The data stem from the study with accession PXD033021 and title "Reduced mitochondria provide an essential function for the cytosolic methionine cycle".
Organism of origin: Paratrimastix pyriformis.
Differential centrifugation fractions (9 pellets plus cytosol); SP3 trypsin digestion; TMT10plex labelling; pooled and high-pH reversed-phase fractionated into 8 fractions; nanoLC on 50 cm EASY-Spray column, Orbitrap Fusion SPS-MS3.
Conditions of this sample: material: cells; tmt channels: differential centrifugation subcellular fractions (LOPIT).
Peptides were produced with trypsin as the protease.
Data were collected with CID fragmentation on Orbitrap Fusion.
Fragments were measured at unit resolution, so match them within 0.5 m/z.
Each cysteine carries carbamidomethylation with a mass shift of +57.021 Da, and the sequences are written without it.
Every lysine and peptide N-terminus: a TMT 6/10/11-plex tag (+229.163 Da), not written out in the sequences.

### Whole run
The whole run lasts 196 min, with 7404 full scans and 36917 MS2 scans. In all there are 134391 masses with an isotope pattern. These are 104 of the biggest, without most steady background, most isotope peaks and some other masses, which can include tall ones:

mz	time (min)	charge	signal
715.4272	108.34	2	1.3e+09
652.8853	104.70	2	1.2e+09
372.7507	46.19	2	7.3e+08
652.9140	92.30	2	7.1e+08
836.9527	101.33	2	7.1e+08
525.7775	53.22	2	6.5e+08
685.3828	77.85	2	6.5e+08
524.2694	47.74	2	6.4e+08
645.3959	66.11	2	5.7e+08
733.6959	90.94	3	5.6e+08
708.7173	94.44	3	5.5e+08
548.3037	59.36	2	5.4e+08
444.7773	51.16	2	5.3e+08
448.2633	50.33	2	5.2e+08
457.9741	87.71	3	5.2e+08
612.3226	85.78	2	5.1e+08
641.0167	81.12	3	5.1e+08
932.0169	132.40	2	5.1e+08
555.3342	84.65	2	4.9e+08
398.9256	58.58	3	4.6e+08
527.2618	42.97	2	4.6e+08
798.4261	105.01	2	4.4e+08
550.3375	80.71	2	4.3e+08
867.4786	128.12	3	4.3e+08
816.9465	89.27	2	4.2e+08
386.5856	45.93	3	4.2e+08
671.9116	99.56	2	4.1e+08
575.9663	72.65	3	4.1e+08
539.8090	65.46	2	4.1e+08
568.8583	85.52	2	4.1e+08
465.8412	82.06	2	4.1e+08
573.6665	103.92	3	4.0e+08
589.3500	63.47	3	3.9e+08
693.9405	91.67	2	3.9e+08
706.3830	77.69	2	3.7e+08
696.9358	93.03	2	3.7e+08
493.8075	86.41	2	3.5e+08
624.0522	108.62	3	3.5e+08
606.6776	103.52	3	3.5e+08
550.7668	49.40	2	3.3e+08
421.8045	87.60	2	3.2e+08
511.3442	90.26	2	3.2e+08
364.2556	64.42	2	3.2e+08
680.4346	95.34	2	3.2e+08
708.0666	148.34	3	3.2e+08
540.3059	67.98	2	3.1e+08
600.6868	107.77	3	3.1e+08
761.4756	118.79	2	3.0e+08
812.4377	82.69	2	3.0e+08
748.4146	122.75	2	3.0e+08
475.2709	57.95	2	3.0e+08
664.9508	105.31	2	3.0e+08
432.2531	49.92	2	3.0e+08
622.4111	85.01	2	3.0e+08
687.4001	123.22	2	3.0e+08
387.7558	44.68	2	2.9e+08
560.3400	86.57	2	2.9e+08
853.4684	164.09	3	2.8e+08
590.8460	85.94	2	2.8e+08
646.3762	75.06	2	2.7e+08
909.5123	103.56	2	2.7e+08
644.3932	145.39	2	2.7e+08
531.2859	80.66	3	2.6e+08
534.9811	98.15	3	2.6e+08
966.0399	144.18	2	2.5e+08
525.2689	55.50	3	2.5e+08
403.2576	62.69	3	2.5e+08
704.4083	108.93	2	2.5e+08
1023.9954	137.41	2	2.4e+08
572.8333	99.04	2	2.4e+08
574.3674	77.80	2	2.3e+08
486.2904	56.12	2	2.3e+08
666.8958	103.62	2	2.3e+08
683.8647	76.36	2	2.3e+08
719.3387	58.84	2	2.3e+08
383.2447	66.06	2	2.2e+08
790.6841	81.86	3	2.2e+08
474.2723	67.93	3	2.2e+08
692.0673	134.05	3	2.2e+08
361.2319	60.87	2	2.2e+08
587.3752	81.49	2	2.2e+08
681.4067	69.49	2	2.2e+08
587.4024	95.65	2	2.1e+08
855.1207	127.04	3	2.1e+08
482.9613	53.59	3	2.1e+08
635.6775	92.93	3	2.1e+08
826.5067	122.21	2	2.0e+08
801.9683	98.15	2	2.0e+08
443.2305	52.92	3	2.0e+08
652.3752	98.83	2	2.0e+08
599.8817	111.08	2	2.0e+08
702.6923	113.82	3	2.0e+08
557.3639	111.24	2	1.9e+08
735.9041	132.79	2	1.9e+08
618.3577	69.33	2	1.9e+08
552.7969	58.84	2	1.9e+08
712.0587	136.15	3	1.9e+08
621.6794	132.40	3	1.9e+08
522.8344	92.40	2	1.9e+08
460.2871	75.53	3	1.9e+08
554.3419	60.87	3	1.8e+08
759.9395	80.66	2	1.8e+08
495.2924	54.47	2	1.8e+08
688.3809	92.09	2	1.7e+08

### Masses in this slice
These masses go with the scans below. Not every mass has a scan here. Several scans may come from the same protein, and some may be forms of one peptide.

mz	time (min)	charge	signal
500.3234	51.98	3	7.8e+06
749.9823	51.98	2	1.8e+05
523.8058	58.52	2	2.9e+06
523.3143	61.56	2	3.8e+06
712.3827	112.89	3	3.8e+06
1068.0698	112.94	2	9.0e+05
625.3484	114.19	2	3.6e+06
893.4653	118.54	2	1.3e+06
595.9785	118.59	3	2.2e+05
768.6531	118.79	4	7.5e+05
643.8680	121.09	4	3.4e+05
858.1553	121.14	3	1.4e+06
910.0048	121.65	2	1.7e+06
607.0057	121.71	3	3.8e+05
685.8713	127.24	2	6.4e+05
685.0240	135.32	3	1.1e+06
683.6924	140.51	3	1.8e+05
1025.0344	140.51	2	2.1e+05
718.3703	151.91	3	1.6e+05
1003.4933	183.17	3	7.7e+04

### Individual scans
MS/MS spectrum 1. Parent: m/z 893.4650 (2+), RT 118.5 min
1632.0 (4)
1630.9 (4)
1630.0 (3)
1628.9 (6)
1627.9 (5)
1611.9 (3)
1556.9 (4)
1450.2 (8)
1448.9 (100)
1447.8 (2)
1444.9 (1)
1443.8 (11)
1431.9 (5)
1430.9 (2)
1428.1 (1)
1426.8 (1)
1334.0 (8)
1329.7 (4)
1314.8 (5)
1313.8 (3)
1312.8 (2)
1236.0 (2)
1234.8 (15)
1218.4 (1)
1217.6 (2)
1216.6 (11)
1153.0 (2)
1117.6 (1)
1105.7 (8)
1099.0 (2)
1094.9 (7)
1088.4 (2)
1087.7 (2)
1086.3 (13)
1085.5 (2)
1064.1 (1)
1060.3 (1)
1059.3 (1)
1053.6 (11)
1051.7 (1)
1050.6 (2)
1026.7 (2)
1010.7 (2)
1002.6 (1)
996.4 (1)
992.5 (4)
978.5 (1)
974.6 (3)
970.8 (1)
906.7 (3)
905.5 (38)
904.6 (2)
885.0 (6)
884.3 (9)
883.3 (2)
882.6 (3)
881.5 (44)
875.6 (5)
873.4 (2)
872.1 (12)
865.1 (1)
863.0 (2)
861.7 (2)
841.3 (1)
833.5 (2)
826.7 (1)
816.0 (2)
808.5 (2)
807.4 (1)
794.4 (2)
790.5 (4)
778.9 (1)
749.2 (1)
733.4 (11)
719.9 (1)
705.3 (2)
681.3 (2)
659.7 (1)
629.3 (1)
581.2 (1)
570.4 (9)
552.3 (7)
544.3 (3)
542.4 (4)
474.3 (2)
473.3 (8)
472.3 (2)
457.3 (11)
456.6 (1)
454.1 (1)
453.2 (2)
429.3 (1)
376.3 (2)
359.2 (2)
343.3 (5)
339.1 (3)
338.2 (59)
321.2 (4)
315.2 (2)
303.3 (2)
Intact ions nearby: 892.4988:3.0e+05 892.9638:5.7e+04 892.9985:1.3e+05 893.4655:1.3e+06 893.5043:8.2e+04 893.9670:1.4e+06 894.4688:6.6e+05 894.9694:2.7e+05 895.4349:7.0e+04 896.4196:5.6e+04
Potential peptides: {"LNLYGDSIEVDYR": "99%"}
Protein: GPI-anchor transamidase (PAPYR_872, A0ABQ8UTW1)
Ions assigned:
a1 315.2
y2-NH3 321.2
y2 338.2
b1 343.3
b2 457.3
a3 542.4
b3 570.4
y5 681.3
b4 733.4
b5 790.5
y6 794.4
y7 881.5
y7 M+1 882.6
precursor-H2O++ 884.3
b6 905.5
b7-H2O 974.6
b7 992.5
y9 1053.6
b8-H2O 1087.7
b8 1105.7
y10 1216.6
y10 M+1 1217.6
b9 1234.8
b9 M+1 1236.0
y11 1329.7
b10 1334.0
b11-H2O 1430.9
b11-NH3 1431.9
y12 1443.8
y12 M+1 1444.9
b11 1448.9
b12 1611.9

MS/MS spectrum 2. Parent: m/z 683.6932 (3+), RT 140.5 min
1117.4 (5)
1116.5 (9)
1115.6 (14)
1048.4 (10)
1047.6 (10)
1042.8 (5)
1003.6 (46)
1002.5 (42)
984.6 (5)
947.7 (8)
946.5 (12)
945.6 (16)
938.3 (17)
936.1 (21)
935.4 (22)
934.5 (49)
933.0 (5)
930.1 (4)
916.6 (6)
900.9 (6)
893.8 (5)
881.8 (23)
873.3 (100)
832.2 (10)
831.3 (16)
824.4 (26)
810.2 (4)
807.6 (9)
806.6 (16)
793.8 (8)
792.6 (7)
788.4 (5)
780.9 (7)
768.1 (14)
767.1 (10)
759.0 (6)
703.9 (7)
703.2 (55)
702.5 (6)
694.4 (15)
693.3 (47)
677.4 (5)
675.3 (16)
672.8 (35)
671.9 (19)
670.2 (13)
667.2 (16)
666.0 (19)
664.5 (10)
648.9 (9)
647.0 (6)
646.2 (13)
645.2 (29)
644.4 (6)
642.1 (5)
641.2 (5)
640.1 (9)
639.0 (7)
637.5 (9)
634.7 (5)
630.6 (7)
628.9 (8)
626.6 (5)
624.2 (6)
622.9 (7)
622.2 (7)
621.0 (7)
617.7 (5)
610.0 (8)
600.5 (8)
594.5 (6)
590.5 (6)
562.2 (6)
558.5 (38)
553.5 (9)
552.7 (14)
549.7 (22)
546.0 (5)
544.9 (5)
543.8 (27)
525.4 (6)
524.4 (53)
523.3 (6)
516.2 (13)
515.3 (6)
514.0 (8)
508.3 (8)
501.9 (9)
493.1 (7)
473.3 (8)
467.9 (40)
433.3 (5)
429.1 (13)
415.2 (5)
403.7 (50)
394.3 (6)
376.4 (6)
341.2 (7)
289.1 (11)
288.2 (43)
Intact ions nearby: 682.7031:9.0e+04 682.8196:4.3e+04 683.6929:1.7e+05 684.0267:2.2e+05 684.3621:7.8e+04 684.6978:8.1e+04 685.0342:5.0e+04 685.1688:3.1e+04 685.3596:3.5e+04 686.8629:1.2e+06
Potential peptides: {"ANYDLQIGNWELDIR": "99%"}
Protein: YbjN domain-containing protein (PAPYR_1983, A0ABQ8UUJ3)
Ions assigned:
y2 288.2
b2 415.2
b6++ 467.9
y7++ 473.3
y8++ 501.9
y4 516.2
b7++ 524.4
b8++ 552.7
y9++ 558.5
y5 645.2
y5 M+1 646.2
b4-H2O 675.3
b4 693.3
b4 M+1 694.4
b10++ 703.2
b5-H2O 788.4
b5 806.6
b5 M+1 807.6
y6 831.3
y6 M+1 832.2
b13++ 881.8
b6 934.5
b6 M+1 935.4
b14++ 938.3
y7 945.6
y7 M+1 946.5
y8 1002.5
b7 1047.6
y9 1115.6
y9 M+1 1116.5

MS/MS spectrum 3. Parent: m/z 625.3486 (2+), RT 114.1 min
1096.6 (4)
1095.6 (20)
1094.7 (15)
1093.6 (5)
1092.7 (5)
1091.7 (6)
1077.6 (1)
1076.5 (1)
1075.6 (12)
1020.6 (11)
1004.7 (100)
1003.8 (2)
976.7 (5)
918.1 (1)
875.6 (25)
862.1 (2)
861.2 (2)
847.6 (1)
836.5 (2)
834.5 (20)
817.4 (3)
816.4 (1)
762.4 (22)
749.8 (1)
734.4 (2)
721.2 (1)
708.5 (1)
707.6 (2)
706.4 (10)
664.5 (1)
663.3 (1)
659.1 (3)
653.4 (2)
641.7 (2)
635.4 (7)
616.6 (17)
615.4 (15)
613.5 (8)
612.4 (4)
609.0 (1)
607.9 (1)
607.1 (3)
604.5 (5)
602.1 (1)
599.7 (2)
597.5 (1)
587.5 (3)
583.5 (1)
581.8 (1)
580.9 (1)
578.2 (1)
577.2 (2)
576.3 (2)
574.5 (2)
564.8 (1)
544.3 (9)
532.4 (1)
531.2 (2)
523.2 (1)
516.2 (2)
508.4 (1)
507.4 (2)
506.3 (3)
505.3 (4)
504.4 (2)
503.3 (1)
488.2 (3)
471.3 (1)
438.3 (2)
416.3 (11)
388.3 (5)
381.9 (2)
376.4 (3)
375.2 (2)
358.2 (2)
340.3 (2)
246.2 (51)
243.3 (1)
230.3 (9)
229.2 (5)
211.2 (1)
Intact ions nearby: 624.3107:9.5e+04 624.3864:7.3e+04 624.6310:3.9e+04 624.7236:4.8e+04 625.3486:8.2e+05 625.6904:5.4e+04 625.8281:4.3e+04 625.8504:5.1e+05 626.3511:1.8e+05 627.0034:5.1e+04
Potential peptides: {"WQAFLEAR": "99%"}
Protein: Nucleolar RNA-associated family protein (PAPYR_12486, A0ABQ8U1U5)
Ions assigned:
y2-NH3 229.2
y2 246.2
a1 388.3
b1 416.3
y4 488.2
b2 544.3
a3 587.5
b3 615.4
precursor-H2O++ 616.6
y5 635.4
y6 706.4
b4 762.4
y7-NH3 817.4
y7 834.5
b5 875.6
a6 976.7
b6 1004.7
b7 1075.6
b7 M+1 1076.5

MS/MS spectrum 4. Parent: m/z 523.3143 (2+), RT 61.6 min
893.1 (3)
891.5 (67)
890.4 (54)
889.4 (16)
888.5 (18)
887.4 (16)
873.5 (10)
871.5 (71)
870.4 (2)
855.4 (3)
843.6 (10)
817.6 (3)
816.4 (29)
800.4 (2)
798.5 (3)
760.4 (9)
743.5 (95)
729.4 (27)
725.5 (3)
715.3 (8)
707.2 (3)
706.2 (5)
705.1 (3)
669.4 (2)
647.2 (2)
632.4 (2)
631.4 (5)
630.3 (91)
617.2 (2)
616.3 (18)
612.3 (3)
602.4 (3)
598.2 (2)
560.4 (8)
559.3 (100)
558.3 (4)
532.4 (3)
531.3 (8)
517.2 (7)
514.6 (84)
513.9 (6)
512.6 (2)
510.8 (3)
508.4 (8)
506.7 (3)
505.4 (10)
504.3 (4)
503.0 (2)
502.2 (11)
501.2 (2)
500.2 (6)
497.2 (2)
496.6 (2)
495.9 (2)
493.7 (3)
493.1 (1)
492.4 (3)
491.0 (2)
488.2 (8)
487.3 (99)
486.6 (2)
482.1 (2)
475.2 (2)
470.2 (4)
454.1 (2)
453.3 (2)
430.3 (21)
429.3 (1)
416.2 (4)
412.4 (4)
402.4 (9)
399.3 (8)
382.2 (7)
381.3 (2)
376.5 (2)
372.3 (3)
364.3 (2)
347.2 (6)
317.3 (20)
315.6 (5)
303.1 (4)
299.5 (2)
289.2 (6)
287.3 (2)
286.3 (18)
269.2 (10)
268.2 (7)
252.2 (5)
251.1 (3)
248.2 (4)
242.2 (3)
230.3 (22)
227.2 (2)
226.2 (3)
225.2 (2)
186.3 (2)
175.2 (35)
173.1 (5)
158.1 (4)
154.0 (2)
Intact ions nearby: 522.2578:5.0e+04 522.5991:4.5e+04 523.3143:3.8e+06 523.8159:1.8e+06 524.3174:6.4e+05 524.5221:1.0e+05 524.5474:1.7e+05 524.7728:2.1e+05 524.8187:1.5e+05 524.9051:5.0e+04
Potential peptides: {"SIEALQR": "99%"}
Protein: Nucleolar RNA-associated family protein (PAPYR_12486, A0ABQ8U1U5)
Ions assigned:
y1-NH3 158.1
y1 175.2
a1 289.2
y2 303.1
b1 317.3
a2 402.4
y3 416.2
b2 430.3
y4 487.3
y4 M+1 488.2
precursor-H2O++ 514.6
a3 531.3
b3 559.3
b3 M+1 560.4
a4 602.4
b4-H2O 612.3
y5 616.3
y5 M+1 617.2
b4 630.3
b4 M+1 631.4
b5-H2O 725.5
y6 729.4
b5 743.5
b6 871.5

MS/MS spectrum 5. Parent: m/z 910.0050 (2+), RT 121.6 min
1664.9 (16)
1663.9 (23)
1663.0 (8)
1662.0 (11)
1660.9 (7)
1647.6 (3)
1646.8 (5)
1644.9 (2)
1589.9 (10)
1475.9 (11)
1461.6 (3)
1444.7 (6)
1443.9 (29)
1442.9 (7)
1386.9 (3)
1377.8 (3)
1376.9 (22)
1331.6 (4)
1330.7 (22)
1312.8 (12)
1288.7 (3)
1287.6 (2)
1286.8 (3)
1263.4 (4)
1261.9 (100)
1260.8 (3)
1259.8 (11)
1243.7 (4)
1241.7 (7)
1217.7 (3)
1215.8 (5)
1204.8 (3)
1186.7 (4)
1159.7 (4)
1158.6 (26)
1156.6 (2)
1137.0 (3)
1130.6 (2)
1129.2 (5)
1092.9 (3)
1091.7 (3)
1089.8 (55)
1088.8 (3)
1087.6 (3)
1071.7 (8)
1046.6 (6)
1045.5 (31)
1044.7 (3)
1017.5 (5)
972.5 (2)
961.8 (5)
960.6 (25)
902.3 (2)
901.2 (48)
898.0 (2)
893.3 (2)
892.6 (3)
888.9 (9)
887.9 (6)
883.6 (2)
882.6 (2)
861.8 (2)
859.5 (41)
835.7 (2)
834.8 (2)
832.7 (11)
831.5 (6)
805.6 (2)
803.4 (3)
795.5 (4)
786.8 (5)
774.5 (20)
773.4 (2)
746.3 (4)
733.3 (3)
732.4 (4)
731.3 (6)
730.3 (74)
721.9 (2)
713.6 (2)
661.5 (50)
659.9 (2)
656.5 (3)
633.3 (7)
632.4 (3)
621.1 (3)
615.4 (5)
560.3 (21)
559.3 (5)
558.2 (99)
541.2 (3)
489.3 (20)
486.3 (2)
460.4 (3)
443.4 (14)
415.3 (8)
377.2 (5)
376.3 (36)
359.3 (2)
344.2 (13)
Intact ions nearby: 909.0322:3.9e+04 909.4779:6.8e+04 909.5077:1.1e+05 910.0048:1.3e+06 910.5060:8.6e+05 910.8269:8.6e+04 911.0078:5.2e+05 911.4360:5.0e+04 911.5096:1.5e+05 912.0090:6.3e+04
Potential peptides: {"NVDGDEWITAIK": "99%"}
Protein: YbjN domain-containing protein (PAPYR_1983, A0ABQ8UUJ3)
Ions assigned:
b1 344.2
y1-NH3 359.3
y1 376.3
y1 M+1 377.2
a2 415.3
b2 443.4
y2 489.3
b3-NH3 541.2
b3 558.2
b3 M+1 559.3
y3 560.3
b4 615.4
y4 661.5
b5 730.3
b5 M+1 731.3
y5 774.5
b6 859.5
precursor-H2O++ 901.2
y6 960.6
b7 1045.5
b7 M+1 1046.6
y7-H2O 1071.7
y7 1089.8
b8 1158.6
b8 M+1 1159.7
y8-H2O 1186.7
y8 1204.8
b9-H2O 1241.7
y9-H2O 1243.7
b9 1259.8
b9 M+1 1260.8
y9 1261.9
b10-H2O 1312.8
b10 1330.7
b10 M+1 1331.6
y10 1376.9
y10 M+1 1377.8
b11 1443.9
b11 M+1 1444.7
y11 1475.9

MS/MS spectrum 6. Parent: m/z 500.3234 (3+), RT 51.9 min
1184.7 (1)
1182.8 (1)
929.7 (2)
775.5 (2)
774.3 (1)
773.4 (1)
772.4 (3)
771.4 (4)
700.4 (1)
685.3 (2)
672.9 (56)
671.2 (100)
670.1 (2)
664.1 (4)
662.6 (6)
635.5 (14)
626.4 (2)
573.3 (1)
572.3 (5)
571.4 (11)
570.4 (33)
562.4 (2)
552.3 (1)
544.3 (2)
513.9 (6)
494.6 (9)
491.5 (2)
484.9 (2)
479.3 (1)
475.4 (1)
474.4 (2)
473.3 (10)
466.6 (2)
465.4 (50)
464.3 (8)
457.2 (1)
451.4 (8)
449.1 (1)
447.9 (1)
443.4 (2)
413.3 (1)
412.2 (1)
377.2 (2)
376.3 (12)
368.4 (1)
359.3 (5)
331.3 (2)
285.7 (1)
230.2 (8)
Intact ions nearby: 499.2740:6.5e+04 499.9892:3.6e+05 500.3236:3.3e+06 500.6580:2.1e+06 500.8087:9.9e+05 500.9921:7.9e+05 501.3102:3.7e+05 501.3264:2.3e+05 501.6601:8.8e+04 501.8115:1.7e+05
Potential peptides: {"ENVKPPK": "99%"}
Protein: Phosphatidate cytidylyltransferase (PAPYR_3751, A0ABQ8UPR3)
Ions assigned:
a1 331.3
y1 376.3
y1 M+1 377.2
y4++ 464.3
b4++ 465.4
y2 or b2 473.3
precursor-H2O+++ 494.6
y3 570.4
y3 M+1 571.4
b4 929.7

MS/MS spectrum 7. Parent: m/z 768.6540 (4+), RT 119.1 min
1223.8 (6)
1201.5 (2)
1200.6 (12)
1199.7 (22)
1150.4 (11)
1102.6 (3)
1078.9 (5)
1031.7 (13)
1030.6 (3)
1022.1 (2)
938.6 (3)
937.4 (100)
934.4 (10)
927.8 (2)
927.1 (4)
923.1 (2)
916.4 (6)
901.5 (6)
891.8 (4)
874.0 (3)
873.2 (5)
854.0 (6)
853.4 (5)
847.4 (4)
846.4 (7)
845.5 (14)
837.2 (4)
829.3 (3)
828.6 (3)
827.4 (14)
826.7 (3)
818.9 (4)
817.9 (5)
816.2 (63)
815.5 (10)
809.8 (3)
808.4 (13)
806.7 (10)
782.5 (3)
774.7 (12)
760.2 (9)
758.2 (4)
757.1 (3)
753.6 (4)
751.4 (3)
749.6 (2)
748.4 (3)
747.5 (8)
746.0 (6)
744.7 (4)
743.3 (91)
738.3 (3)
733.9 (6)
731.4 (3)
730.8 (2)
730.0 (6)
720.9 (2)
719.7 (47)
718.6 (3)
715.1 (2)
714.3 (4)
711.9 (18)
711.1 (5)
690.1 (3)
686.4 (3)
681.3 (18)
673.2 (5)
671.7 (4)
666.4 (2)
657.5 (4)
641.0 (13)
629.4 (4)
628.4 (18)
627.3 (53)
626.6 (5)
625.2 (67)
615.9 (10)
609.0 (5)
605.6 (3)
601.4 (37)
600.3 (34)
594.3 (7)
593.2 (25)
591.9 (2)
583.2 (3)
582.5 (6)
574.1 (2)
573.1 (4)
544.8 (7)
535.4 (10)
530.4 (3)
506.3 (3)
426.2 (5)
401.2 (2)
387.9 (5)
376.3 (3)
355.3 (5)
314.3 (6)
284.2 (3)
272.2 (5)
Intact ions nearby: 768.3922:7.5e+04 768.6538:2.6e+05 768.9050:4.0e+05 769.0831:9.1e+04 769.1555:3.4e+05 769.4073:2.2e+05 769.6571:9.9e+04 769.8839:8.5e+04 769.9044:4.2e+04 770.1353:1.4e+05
Potential peptides: {"FTDPFPPRPHPLLGAPADAAFPEEPR": "99%"}
Protein: Nucleolar RNA-associated family protein (PAPYR_12486, A0ABQ8U1U5)
Ions assigned:
y2 272.2
y3 401.2
y4 530.4
b3 593.2
b3 M+1 594.3
y11++ 600.3
b14+++ 601.4
b15+++ 625.2
y5 627.3
y5 M+1 628.4
y19+++ or b17+++ 681.3
b10++ or y14-H2O++ 711.9
b18+++ 719.7
b19+++ 743.3
b11++ 760.2
y6 774.7
y23+++ or y7-H2O 827.4
y7 845.5
y7 M+1 846.4
b6 or b24+++ 934.4
b15++ 937.4
b7 or y9 1031.7
y10 1102.6
y11 1199.7
y11 M+1 1200.6

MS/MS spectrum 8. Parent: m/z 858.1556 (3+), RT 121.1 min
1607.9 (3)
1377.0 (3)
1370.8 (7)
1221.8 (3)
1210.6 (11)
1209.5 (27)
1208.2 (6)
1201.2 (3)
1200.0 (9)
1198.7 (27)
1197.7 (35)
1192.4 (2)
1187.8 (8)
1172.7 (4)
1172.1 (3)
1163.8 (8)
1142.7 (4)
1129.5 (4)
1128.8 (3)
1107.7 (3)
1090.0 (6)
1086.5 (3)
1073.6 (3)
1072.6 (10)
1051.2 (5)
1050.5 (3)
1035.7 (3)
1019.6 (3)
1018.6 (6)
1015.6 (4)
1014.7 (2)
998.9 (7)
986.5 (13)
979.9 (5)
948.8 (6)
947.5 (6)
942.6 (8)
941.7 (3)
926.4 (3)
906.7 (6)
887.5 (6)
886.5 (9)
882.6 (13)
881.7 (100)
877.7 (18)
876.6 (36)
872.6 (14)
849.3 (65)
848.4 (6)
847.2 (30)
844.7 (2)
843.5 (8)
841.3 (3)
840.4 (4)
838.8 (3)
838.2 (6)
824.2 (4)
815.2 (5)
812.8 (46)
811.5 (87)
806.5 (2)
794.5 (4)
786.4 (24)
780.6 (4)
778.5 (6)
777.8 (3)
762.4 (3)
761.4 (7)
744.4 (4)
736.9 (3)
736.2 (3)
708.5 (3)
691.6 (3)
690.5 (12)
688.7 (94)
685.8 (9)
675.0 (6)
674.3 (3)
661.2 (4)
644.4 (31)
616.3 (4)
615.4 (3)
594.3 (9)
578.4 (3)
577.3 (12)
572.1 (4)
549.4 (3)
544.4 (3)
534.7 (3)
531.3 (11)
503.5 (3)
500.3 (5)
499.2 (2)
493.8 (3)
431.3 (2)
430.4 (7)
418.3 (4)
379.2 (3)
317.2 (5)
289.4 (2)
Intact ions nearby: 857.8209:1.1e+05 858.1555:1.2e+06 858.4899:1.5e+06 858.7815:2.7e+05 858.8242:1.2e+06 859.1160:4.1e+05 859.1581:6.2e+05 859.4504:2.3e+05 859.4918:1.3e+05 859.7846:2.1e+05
Potential peptides: {"SLFLADAAKPSSDPVAALQGR": "99%"}
Protein: Nucleolar RNA-associated family protein (PAPYR_12486, A0ABQ8U1U5)
Ions assigned:
b1 317.2
b2 430.4
b2 M+1 431.3
y5 544.4
a3 549.4
b3 577.3
b3 M+1 578.4
y6 615.4
b9++ 688.7
b4 690.5
b4 M+1 691.6
b11++ 780.6
y8-NH3 794.5
y8 811.5
b12++ 824.2
y15++ 849.3
b13-H2O++ 872.6
b6 876.6
b6 M+1 877.7
b13++ 881.7
y16++ 906.7
b7 947.5
b8 1018.6
b8 M+1 1019.6
y20++ 1128.8
y12 1197.7
y12 M+1 1198.7
y14-H2O 1607.9

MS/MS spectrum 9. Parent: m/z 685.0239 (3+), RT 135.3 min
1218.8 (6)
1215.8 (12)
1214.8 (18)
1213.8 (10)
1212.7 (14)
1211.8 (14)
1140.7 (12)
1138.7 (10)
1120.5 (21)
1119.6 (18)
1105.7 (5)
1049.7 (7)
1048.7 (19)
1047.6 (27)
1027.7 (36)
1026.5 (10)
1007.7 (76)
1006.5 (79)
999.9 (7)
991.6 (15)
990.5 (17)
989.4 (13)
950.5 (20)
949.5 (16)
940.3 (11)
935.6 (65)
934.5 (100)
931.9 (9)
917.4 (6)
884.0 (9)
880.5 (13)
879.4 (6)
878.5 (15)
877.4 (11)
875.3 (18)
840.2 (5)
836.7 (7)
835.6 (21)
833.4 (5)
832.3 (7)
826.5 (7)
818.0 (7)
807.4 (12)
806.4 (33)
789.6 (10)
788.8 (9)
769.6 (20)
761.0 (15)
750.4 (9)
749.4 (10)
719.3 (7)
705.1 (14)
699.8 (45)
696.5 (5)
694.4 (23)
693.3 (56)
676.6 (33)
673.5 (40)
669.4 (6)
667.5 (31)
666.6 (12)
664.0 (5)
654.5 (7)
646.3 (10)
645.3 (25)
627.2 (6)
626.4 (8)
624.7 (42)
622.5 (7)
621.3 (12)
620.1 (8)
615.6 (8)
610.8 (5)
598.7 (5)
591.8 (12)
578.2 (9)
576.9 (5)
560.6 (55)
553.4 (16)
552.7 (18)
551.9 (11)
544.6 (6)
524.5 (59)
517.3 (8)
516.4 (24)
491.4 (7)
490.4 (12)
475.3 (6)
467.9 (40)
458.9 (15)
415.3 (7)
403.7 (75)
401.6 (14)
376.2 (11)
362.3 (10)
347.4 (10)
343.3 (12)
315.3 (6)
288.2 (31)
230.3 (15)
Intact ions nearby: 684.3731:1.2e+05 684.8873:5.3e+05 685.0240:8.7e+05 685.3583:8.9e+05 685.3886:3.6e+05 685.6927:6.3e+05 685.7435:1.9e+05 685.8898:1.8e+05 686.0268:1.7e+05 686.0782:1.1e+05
Relative to scan 2, this peptide measures about 3.99 Da heavier. Shared peaks include scan 2's b5, b6, b6++, b7, b7++, y2, y4 and y5. Moved by the same mass, divided by the ion's charge: scan 2's b10++ to 705.1, b14++ to 940.3, y6 to 835.6, y7 to 949.5, y7++ to 475.3.
Potential peptides: {"ANYDLQIGNW[Trp->Kynurenin]ELDIR": "90%"}
Protein: YbjN domain-containing protein (PAPYR_1983, A0ABQ8UUJ3)
Ions assigned:
y2 288.2
b2 415.3
b6++ 467.9
y7++ 475.3
y4 516.4
y4 M+1 517.3
b7++ 524.5
y9++ 560.6
y10++ 624.7
y5 645.3
y5 M+1 646.3
b4 693.3
b4 M+1 694.4
b10++ 705.1
b11++ 769.6
b5 806.4
b5 M+1 807.4
y6 835.6
y6 M+1 836.7
b6-NH3 917.4
b6 934.5
b6 M+1 935.6
b14++ 940.3
y7 949.5
y8 1006.5
b7 1047.6
b7 M+1 1048.7
y9 1119.6
b9 1218.8

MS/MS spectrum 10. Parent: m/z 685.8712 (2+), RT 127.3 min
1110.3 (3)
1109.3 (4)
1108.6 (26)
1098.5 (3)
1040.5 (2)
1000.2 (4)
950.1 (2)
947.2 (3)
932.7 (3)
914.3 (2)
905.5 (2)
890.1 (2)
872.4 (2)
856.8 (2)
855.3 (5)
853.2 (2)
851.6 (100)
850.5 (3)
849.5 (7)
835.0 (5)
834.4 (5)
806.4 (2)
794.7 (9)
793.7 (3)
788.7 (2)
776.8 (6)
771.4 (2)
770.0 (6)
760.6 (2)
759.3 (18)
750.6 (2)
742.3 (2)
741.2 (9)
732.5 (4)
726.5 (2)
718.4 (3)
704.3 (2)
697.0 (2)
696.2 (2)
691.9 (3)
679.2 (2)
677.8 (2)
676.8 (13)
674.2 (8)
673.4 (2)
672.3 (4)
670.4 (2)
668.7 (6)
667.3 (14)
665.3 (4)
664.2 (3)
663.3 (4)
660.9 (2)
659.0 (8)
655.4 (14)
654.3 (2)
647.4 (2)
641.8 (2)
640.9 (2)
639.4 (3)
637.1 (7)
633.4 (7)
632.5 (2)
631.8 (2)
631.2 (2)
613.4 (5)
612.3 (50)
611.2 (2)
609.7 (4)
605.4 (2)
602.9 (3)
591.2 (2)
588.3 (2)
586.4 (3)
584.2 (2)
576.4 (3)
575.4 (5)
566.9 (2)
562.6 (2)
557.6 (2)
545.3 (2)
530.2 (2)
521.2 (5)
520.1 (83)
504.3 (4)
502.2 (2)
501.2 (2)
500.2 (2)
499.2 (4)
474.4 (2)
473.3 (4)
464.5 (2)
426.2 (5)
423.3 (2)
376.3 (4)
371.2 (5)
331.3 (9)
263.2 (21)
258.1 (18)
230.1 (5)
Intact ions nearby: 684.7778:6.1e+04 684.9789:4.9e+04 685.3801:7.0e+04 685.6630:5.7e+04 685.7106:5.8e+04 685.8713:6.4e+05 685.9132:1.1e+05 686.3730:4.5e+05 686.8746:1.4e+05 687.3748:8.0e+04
Potential peptides: {"TPALAPAPCPF": "99%"}
Protein: Nucleolar RNA-associated family protein (PAPYR_12486, A0ABQ8U1U5)
Ions assigned:
y2 263.2
b1 331.3
y4 520.1
y4 M+1 521.2
b4 612.3
b4 M+1 613.4
a5 655.4
precursor-H2O++ 676.8
y7 759.3
b7 851.6
y10 1040.5
b9 1108.6

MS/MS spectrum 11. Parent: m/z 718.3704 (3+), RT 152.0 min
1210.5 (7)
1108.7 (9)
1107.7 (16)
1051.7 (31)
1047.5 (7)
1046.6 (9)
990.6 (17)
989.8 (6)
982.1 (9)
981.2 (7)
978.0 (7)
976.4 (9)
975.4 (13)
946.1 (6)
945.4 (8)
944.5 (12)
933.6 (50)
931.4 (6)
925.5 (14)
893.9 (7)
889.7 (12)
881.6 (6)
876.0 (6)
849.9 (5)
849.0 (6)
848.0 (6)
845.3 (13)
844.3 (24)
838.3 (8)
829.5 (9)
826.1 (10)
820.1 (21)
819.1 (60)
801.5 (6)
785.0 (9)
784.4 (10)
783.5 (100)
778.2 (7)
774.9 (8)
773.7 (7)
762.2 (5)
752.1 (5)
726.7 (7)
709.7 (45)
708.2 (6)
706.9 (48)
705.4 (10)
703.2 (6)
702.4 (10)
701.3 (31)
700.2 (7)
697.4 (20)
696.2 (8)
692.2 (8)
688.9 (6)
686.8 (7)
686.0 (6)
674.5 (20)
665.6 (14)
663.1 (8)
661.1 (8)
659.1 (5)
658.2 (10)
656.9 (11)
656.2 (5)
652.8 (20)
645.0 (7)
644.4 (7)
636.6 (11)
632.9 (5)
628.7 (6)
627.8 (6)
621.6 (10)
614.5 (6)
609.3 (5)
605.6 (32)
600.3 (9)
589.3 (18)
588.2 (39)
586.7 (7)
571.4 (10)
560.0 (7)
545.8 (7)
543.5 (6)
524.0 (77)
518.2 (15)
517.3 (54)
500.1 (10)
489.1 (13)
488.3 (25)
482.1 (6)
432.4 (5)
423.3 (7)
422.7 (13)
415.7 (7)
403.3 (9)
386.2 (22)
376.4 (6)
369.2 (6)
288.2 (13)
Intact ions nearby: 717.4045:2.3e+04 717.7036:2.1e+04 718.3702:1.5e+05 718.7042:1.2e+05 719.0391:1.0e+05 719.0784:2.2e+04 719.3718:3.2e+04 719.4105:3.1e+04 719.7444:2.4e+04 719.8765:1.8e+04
Potential peptides: {"TTPALMMAYDQLANDLR": "99%"}
Protein: Nucleolar RNA-associated family protein (PAPYR_12486, A0ABQ8U1U5)
Ions assigned:
y2 288.2
y3-NH3 386.2
y3 403.3
b2 432.4
y4-NH3 500.1
y4 517.3
y4 M+1 518.2
b8++ 524.0
y5 588.2
y5 M+1 589.3
b4 600.3
b9++ 605.6
y6 701.3
y6 M+1 702.4
b12++ 783.5
b13++ 819.1
y7 829.5
b6 844.3
b6 M+1 845.3
b15++ 933.6
y8 944.5
y8 M+1 945.4
b7 975.4
b7 M+1 976.4
b8 1046.6
b8 M+1 1047.5

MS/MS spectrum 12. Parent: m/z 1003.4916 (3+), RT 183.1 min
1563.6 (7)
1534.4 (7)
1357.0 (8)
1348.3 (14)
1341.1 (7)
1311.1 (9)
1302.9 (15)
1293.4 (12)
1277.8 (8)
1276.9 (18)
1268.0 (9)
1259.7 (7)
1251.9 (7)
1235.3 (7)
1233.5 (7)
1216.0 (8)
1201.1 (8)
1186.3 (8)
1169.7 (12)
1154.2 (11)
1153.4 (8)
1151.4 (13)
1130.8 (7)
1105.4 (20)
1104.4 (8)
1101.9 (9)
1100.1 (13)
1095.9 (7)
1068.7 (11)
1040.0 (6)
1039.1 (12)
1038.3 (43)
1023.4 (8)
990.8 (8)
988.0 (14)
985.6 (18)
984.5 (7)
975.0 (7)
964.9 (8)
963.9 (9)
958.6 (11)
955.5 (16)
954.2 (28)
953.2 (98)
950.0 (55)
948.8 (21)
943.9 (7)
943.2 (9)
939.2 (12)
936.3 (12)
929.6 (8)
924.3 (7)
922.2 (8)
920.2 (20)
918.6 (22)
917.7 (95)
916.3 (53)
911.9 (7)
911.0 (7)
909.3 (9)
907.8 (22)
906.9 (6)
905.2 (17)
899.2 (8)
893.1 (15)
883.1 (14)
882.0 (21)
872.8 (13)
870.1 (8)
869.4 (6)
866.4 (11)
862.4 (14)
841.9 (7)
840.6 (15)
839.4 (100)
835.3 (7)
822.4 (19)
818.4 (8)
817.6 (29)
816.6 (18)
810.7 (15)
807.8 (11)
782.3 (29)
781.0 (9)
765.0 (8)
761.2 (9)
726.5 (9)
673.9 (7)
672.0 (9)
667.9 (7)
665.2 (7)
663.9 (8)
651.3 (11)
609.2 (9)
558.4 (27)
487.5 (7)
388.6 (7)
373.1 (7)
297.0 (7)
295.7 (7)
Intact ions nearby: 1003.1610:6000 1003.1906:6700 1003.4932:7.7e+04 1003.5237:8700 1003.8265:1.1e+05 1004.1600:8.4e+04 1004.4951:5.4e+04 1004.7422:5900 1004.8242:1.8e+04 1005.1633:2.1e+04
Potential peptides: {"AGEAPALPSPSLELAEAASTPFQSCMF": "90%"}
Protein: Nucleolar RNA-associated family protein (PAPYR_12486, A0ABQ8U1U5)
Ions assigned:
y2 297.0
b4 558.4
b6 726.5
b14++ 782.3
b15++ 817.6
b7 839.4
b7 M+1 840.6
b16++ 882.0
y7 916.3
b17++ 917.7
b8 936.3
b18++ 953.2
b9 1023.4
b20-H2O++ 1038.3
y9 1104.4
b24++ 1276.9
b25++ 1357.0

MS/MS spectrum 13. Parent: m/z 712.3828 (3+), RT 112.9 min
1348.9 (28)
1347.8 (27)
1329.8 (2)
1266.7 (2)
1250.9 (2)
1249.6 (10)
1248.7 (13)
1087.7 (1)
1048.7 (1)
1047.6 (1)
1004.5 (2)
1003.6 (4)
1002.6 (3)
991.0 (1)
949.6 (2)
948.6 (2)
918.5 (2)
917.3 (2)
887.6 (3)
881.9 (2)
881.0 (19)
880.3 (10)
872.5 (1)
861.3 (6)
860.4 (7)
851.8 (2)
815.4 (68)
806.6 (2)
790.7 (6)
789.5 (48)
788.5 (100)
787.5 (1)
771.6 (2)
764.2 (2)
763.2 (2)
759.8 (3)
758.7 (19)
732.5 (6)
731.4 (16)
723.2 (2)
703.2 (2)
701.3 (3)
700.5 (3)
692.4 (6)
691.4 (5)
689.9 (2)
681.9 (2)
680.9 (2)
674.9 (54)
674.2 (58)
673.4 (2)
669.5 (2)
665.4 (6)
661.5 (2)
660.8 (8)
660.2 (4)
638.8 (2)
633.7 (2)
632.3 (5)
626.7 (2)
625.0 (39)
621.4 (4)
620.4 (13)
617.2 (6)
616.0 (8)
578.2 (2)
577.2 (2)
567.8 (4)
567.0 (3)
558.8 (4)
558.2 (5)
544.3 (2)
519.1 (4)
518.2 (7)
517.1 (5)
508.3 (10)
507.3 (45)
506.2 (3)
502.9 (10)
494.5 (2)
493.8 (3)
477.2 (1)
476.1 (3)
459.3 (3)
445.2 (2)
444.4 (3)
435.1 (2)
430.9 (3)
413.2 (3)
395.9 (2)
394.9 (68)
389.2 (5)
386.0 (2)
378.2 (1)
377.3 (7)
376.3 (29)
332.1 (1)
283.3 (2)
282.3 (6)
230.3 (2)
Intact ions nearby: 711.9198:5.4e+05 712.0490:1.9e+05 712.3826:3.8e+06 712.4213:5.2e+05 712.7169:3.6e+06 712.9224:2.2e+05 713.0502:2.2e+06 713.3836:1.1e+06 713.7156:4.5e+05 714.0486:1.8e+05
Potential peptides: {"TSVDVEGSEDVPALMK": "99%"}
Protein: YbjN domain-containing protein (PAPYR_1983, A0ABQ8UUJ3)
Ions assigned:
y1 376.3
y1 M+1 377.3
y5++ 394.9
y6++ 444.4
b8-H2O++ 493.8
b8++ 502.9
y2 507.3
y2 M+1 508.3
b10-H2O++ 616.0
y3 620.4
y3 M+1 621.4
b10++ 625.0
b4 632.3
b11-H2O++ 665.4
b11++ 674.2
y4 691.4
b5 731.4
b5 M+1 732.5
b13++ 758.7
y5 788.5
y5 M+1 789.5
b14++ 815.4
b6 860.4
b15++ 880.3
y6 887.6
y7 1002.6
b10 1248.7
b10 M+1 1249.6
b11 1347.8
b11 M+1 1348.9

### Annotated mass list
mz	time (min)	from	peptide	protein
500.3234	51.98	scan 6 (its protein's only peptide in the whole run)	ENVKPPK	Phosphatidate cytidylyltransferase (A0ABQ8UPR3) (rests on one peptide)
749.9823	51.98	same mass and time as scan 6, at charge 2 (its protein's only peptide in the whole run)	ENVKPPK	Phosphatidate cytidylyltransferase (A0ABQ8UPR3) (rests on one peptide)
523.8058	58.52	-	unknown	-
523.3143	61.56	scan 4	SIEALQR	Nucleolar RNA-associated family protein (A0ABQ8U1U5)
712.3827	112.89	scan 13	TSVDVEGSEDVPALMK	YbjN domain-containing protein (A0ABQ8UUJ3)
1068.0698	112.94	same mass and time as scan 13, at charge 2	TSVDVEGSEDVPALMK	YbjN domain-containing protein (A0ABQ8UUJ3)
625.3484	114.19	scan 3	WQAFLEAR	Nucleolar RNA-associated family protein (A0ABQ8U1U5)
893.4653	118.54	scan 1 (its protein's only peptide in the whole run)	LNLYGDSIEVDYR	GPI-anchor transamidase (A0ABQ8UTW1) (rests on one peptide)
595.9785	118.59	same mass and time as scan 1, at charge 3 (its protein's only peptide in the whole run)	LNLYGDSIEVDYR	GPI-anchor transamidase (A0ABQ8UTW1) (rests on one peptide)
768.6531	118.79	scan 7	FTDPFPPRPHPLLGAPADAAFPEEPR	Nucleolar RNA-associated family protein (A0ABQ8U1U5)
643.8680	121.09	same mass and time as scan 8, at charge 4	SLFLADAAKPSSDPVAALQGR	Nucleolar RNA-associated family protein (A0ABQ8U1U5)
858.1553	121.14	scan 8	SLFLADAAKPSSDPVAALQGR	Nucleolar RNA-associated family protein (A0ABQ8U1U5)
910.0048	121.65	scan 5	NVDGDEWITAIK	YbjN domain-containing protein (A0ABQ8UUJ3)
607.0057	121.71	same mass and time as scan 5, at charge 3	NVDGDEWITAIK	YbjN domain-containing protein (A0ABQ8UUJ3)
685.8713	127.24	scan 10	TPALAPAPCPF	Nucleolar RNA-associated family protein (A0ABQ8U1U5)
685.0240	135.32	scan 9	ANYDLQIGNW[Trp->Kynurenin]ELDIR	YbjN domain-containing protein (A0ABQ8UUJ3)
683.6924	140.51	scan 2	ANYDLQIGNWELDIR	YbjN domain-containing protein (A0ABQ8UUJ3)
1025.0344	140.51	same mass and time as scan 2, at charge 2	ANYDLQIGNWELDIR	YbjN domain-containing protein (A0ABQ8UUJ3)
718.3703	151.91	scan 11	TTPALMMAYDQLANDLR	Nucleolar RNA-associated family protein (A0ABQ8U1U5)
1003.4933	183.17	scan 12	AGEAPALPSPSLELAEAASTPFQSCMF	Nucleolar RNA-associated family protein (A0ABQ8U1U5)

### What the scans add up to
- Scans 2, 5, 9 and 13: 3 peptides of YbjN domain-containing protein (PAPYR_1983, A0ABQ8UUJ3). These scans cover residues 37-48, 81-95 and 103-118 of its 170 residues.
- Scans 3, 4, 7, 8, 10, 11 and 12: 7 peptides of Nucleolar RNA-associated family protein (PAPYR_12486, A0ABQ8U1U5). These scans cover residues 648-668, 827-837, 875-891, 912-937, 1063-1070, 1082-1088 and 1206-1232 of its 1499 residues.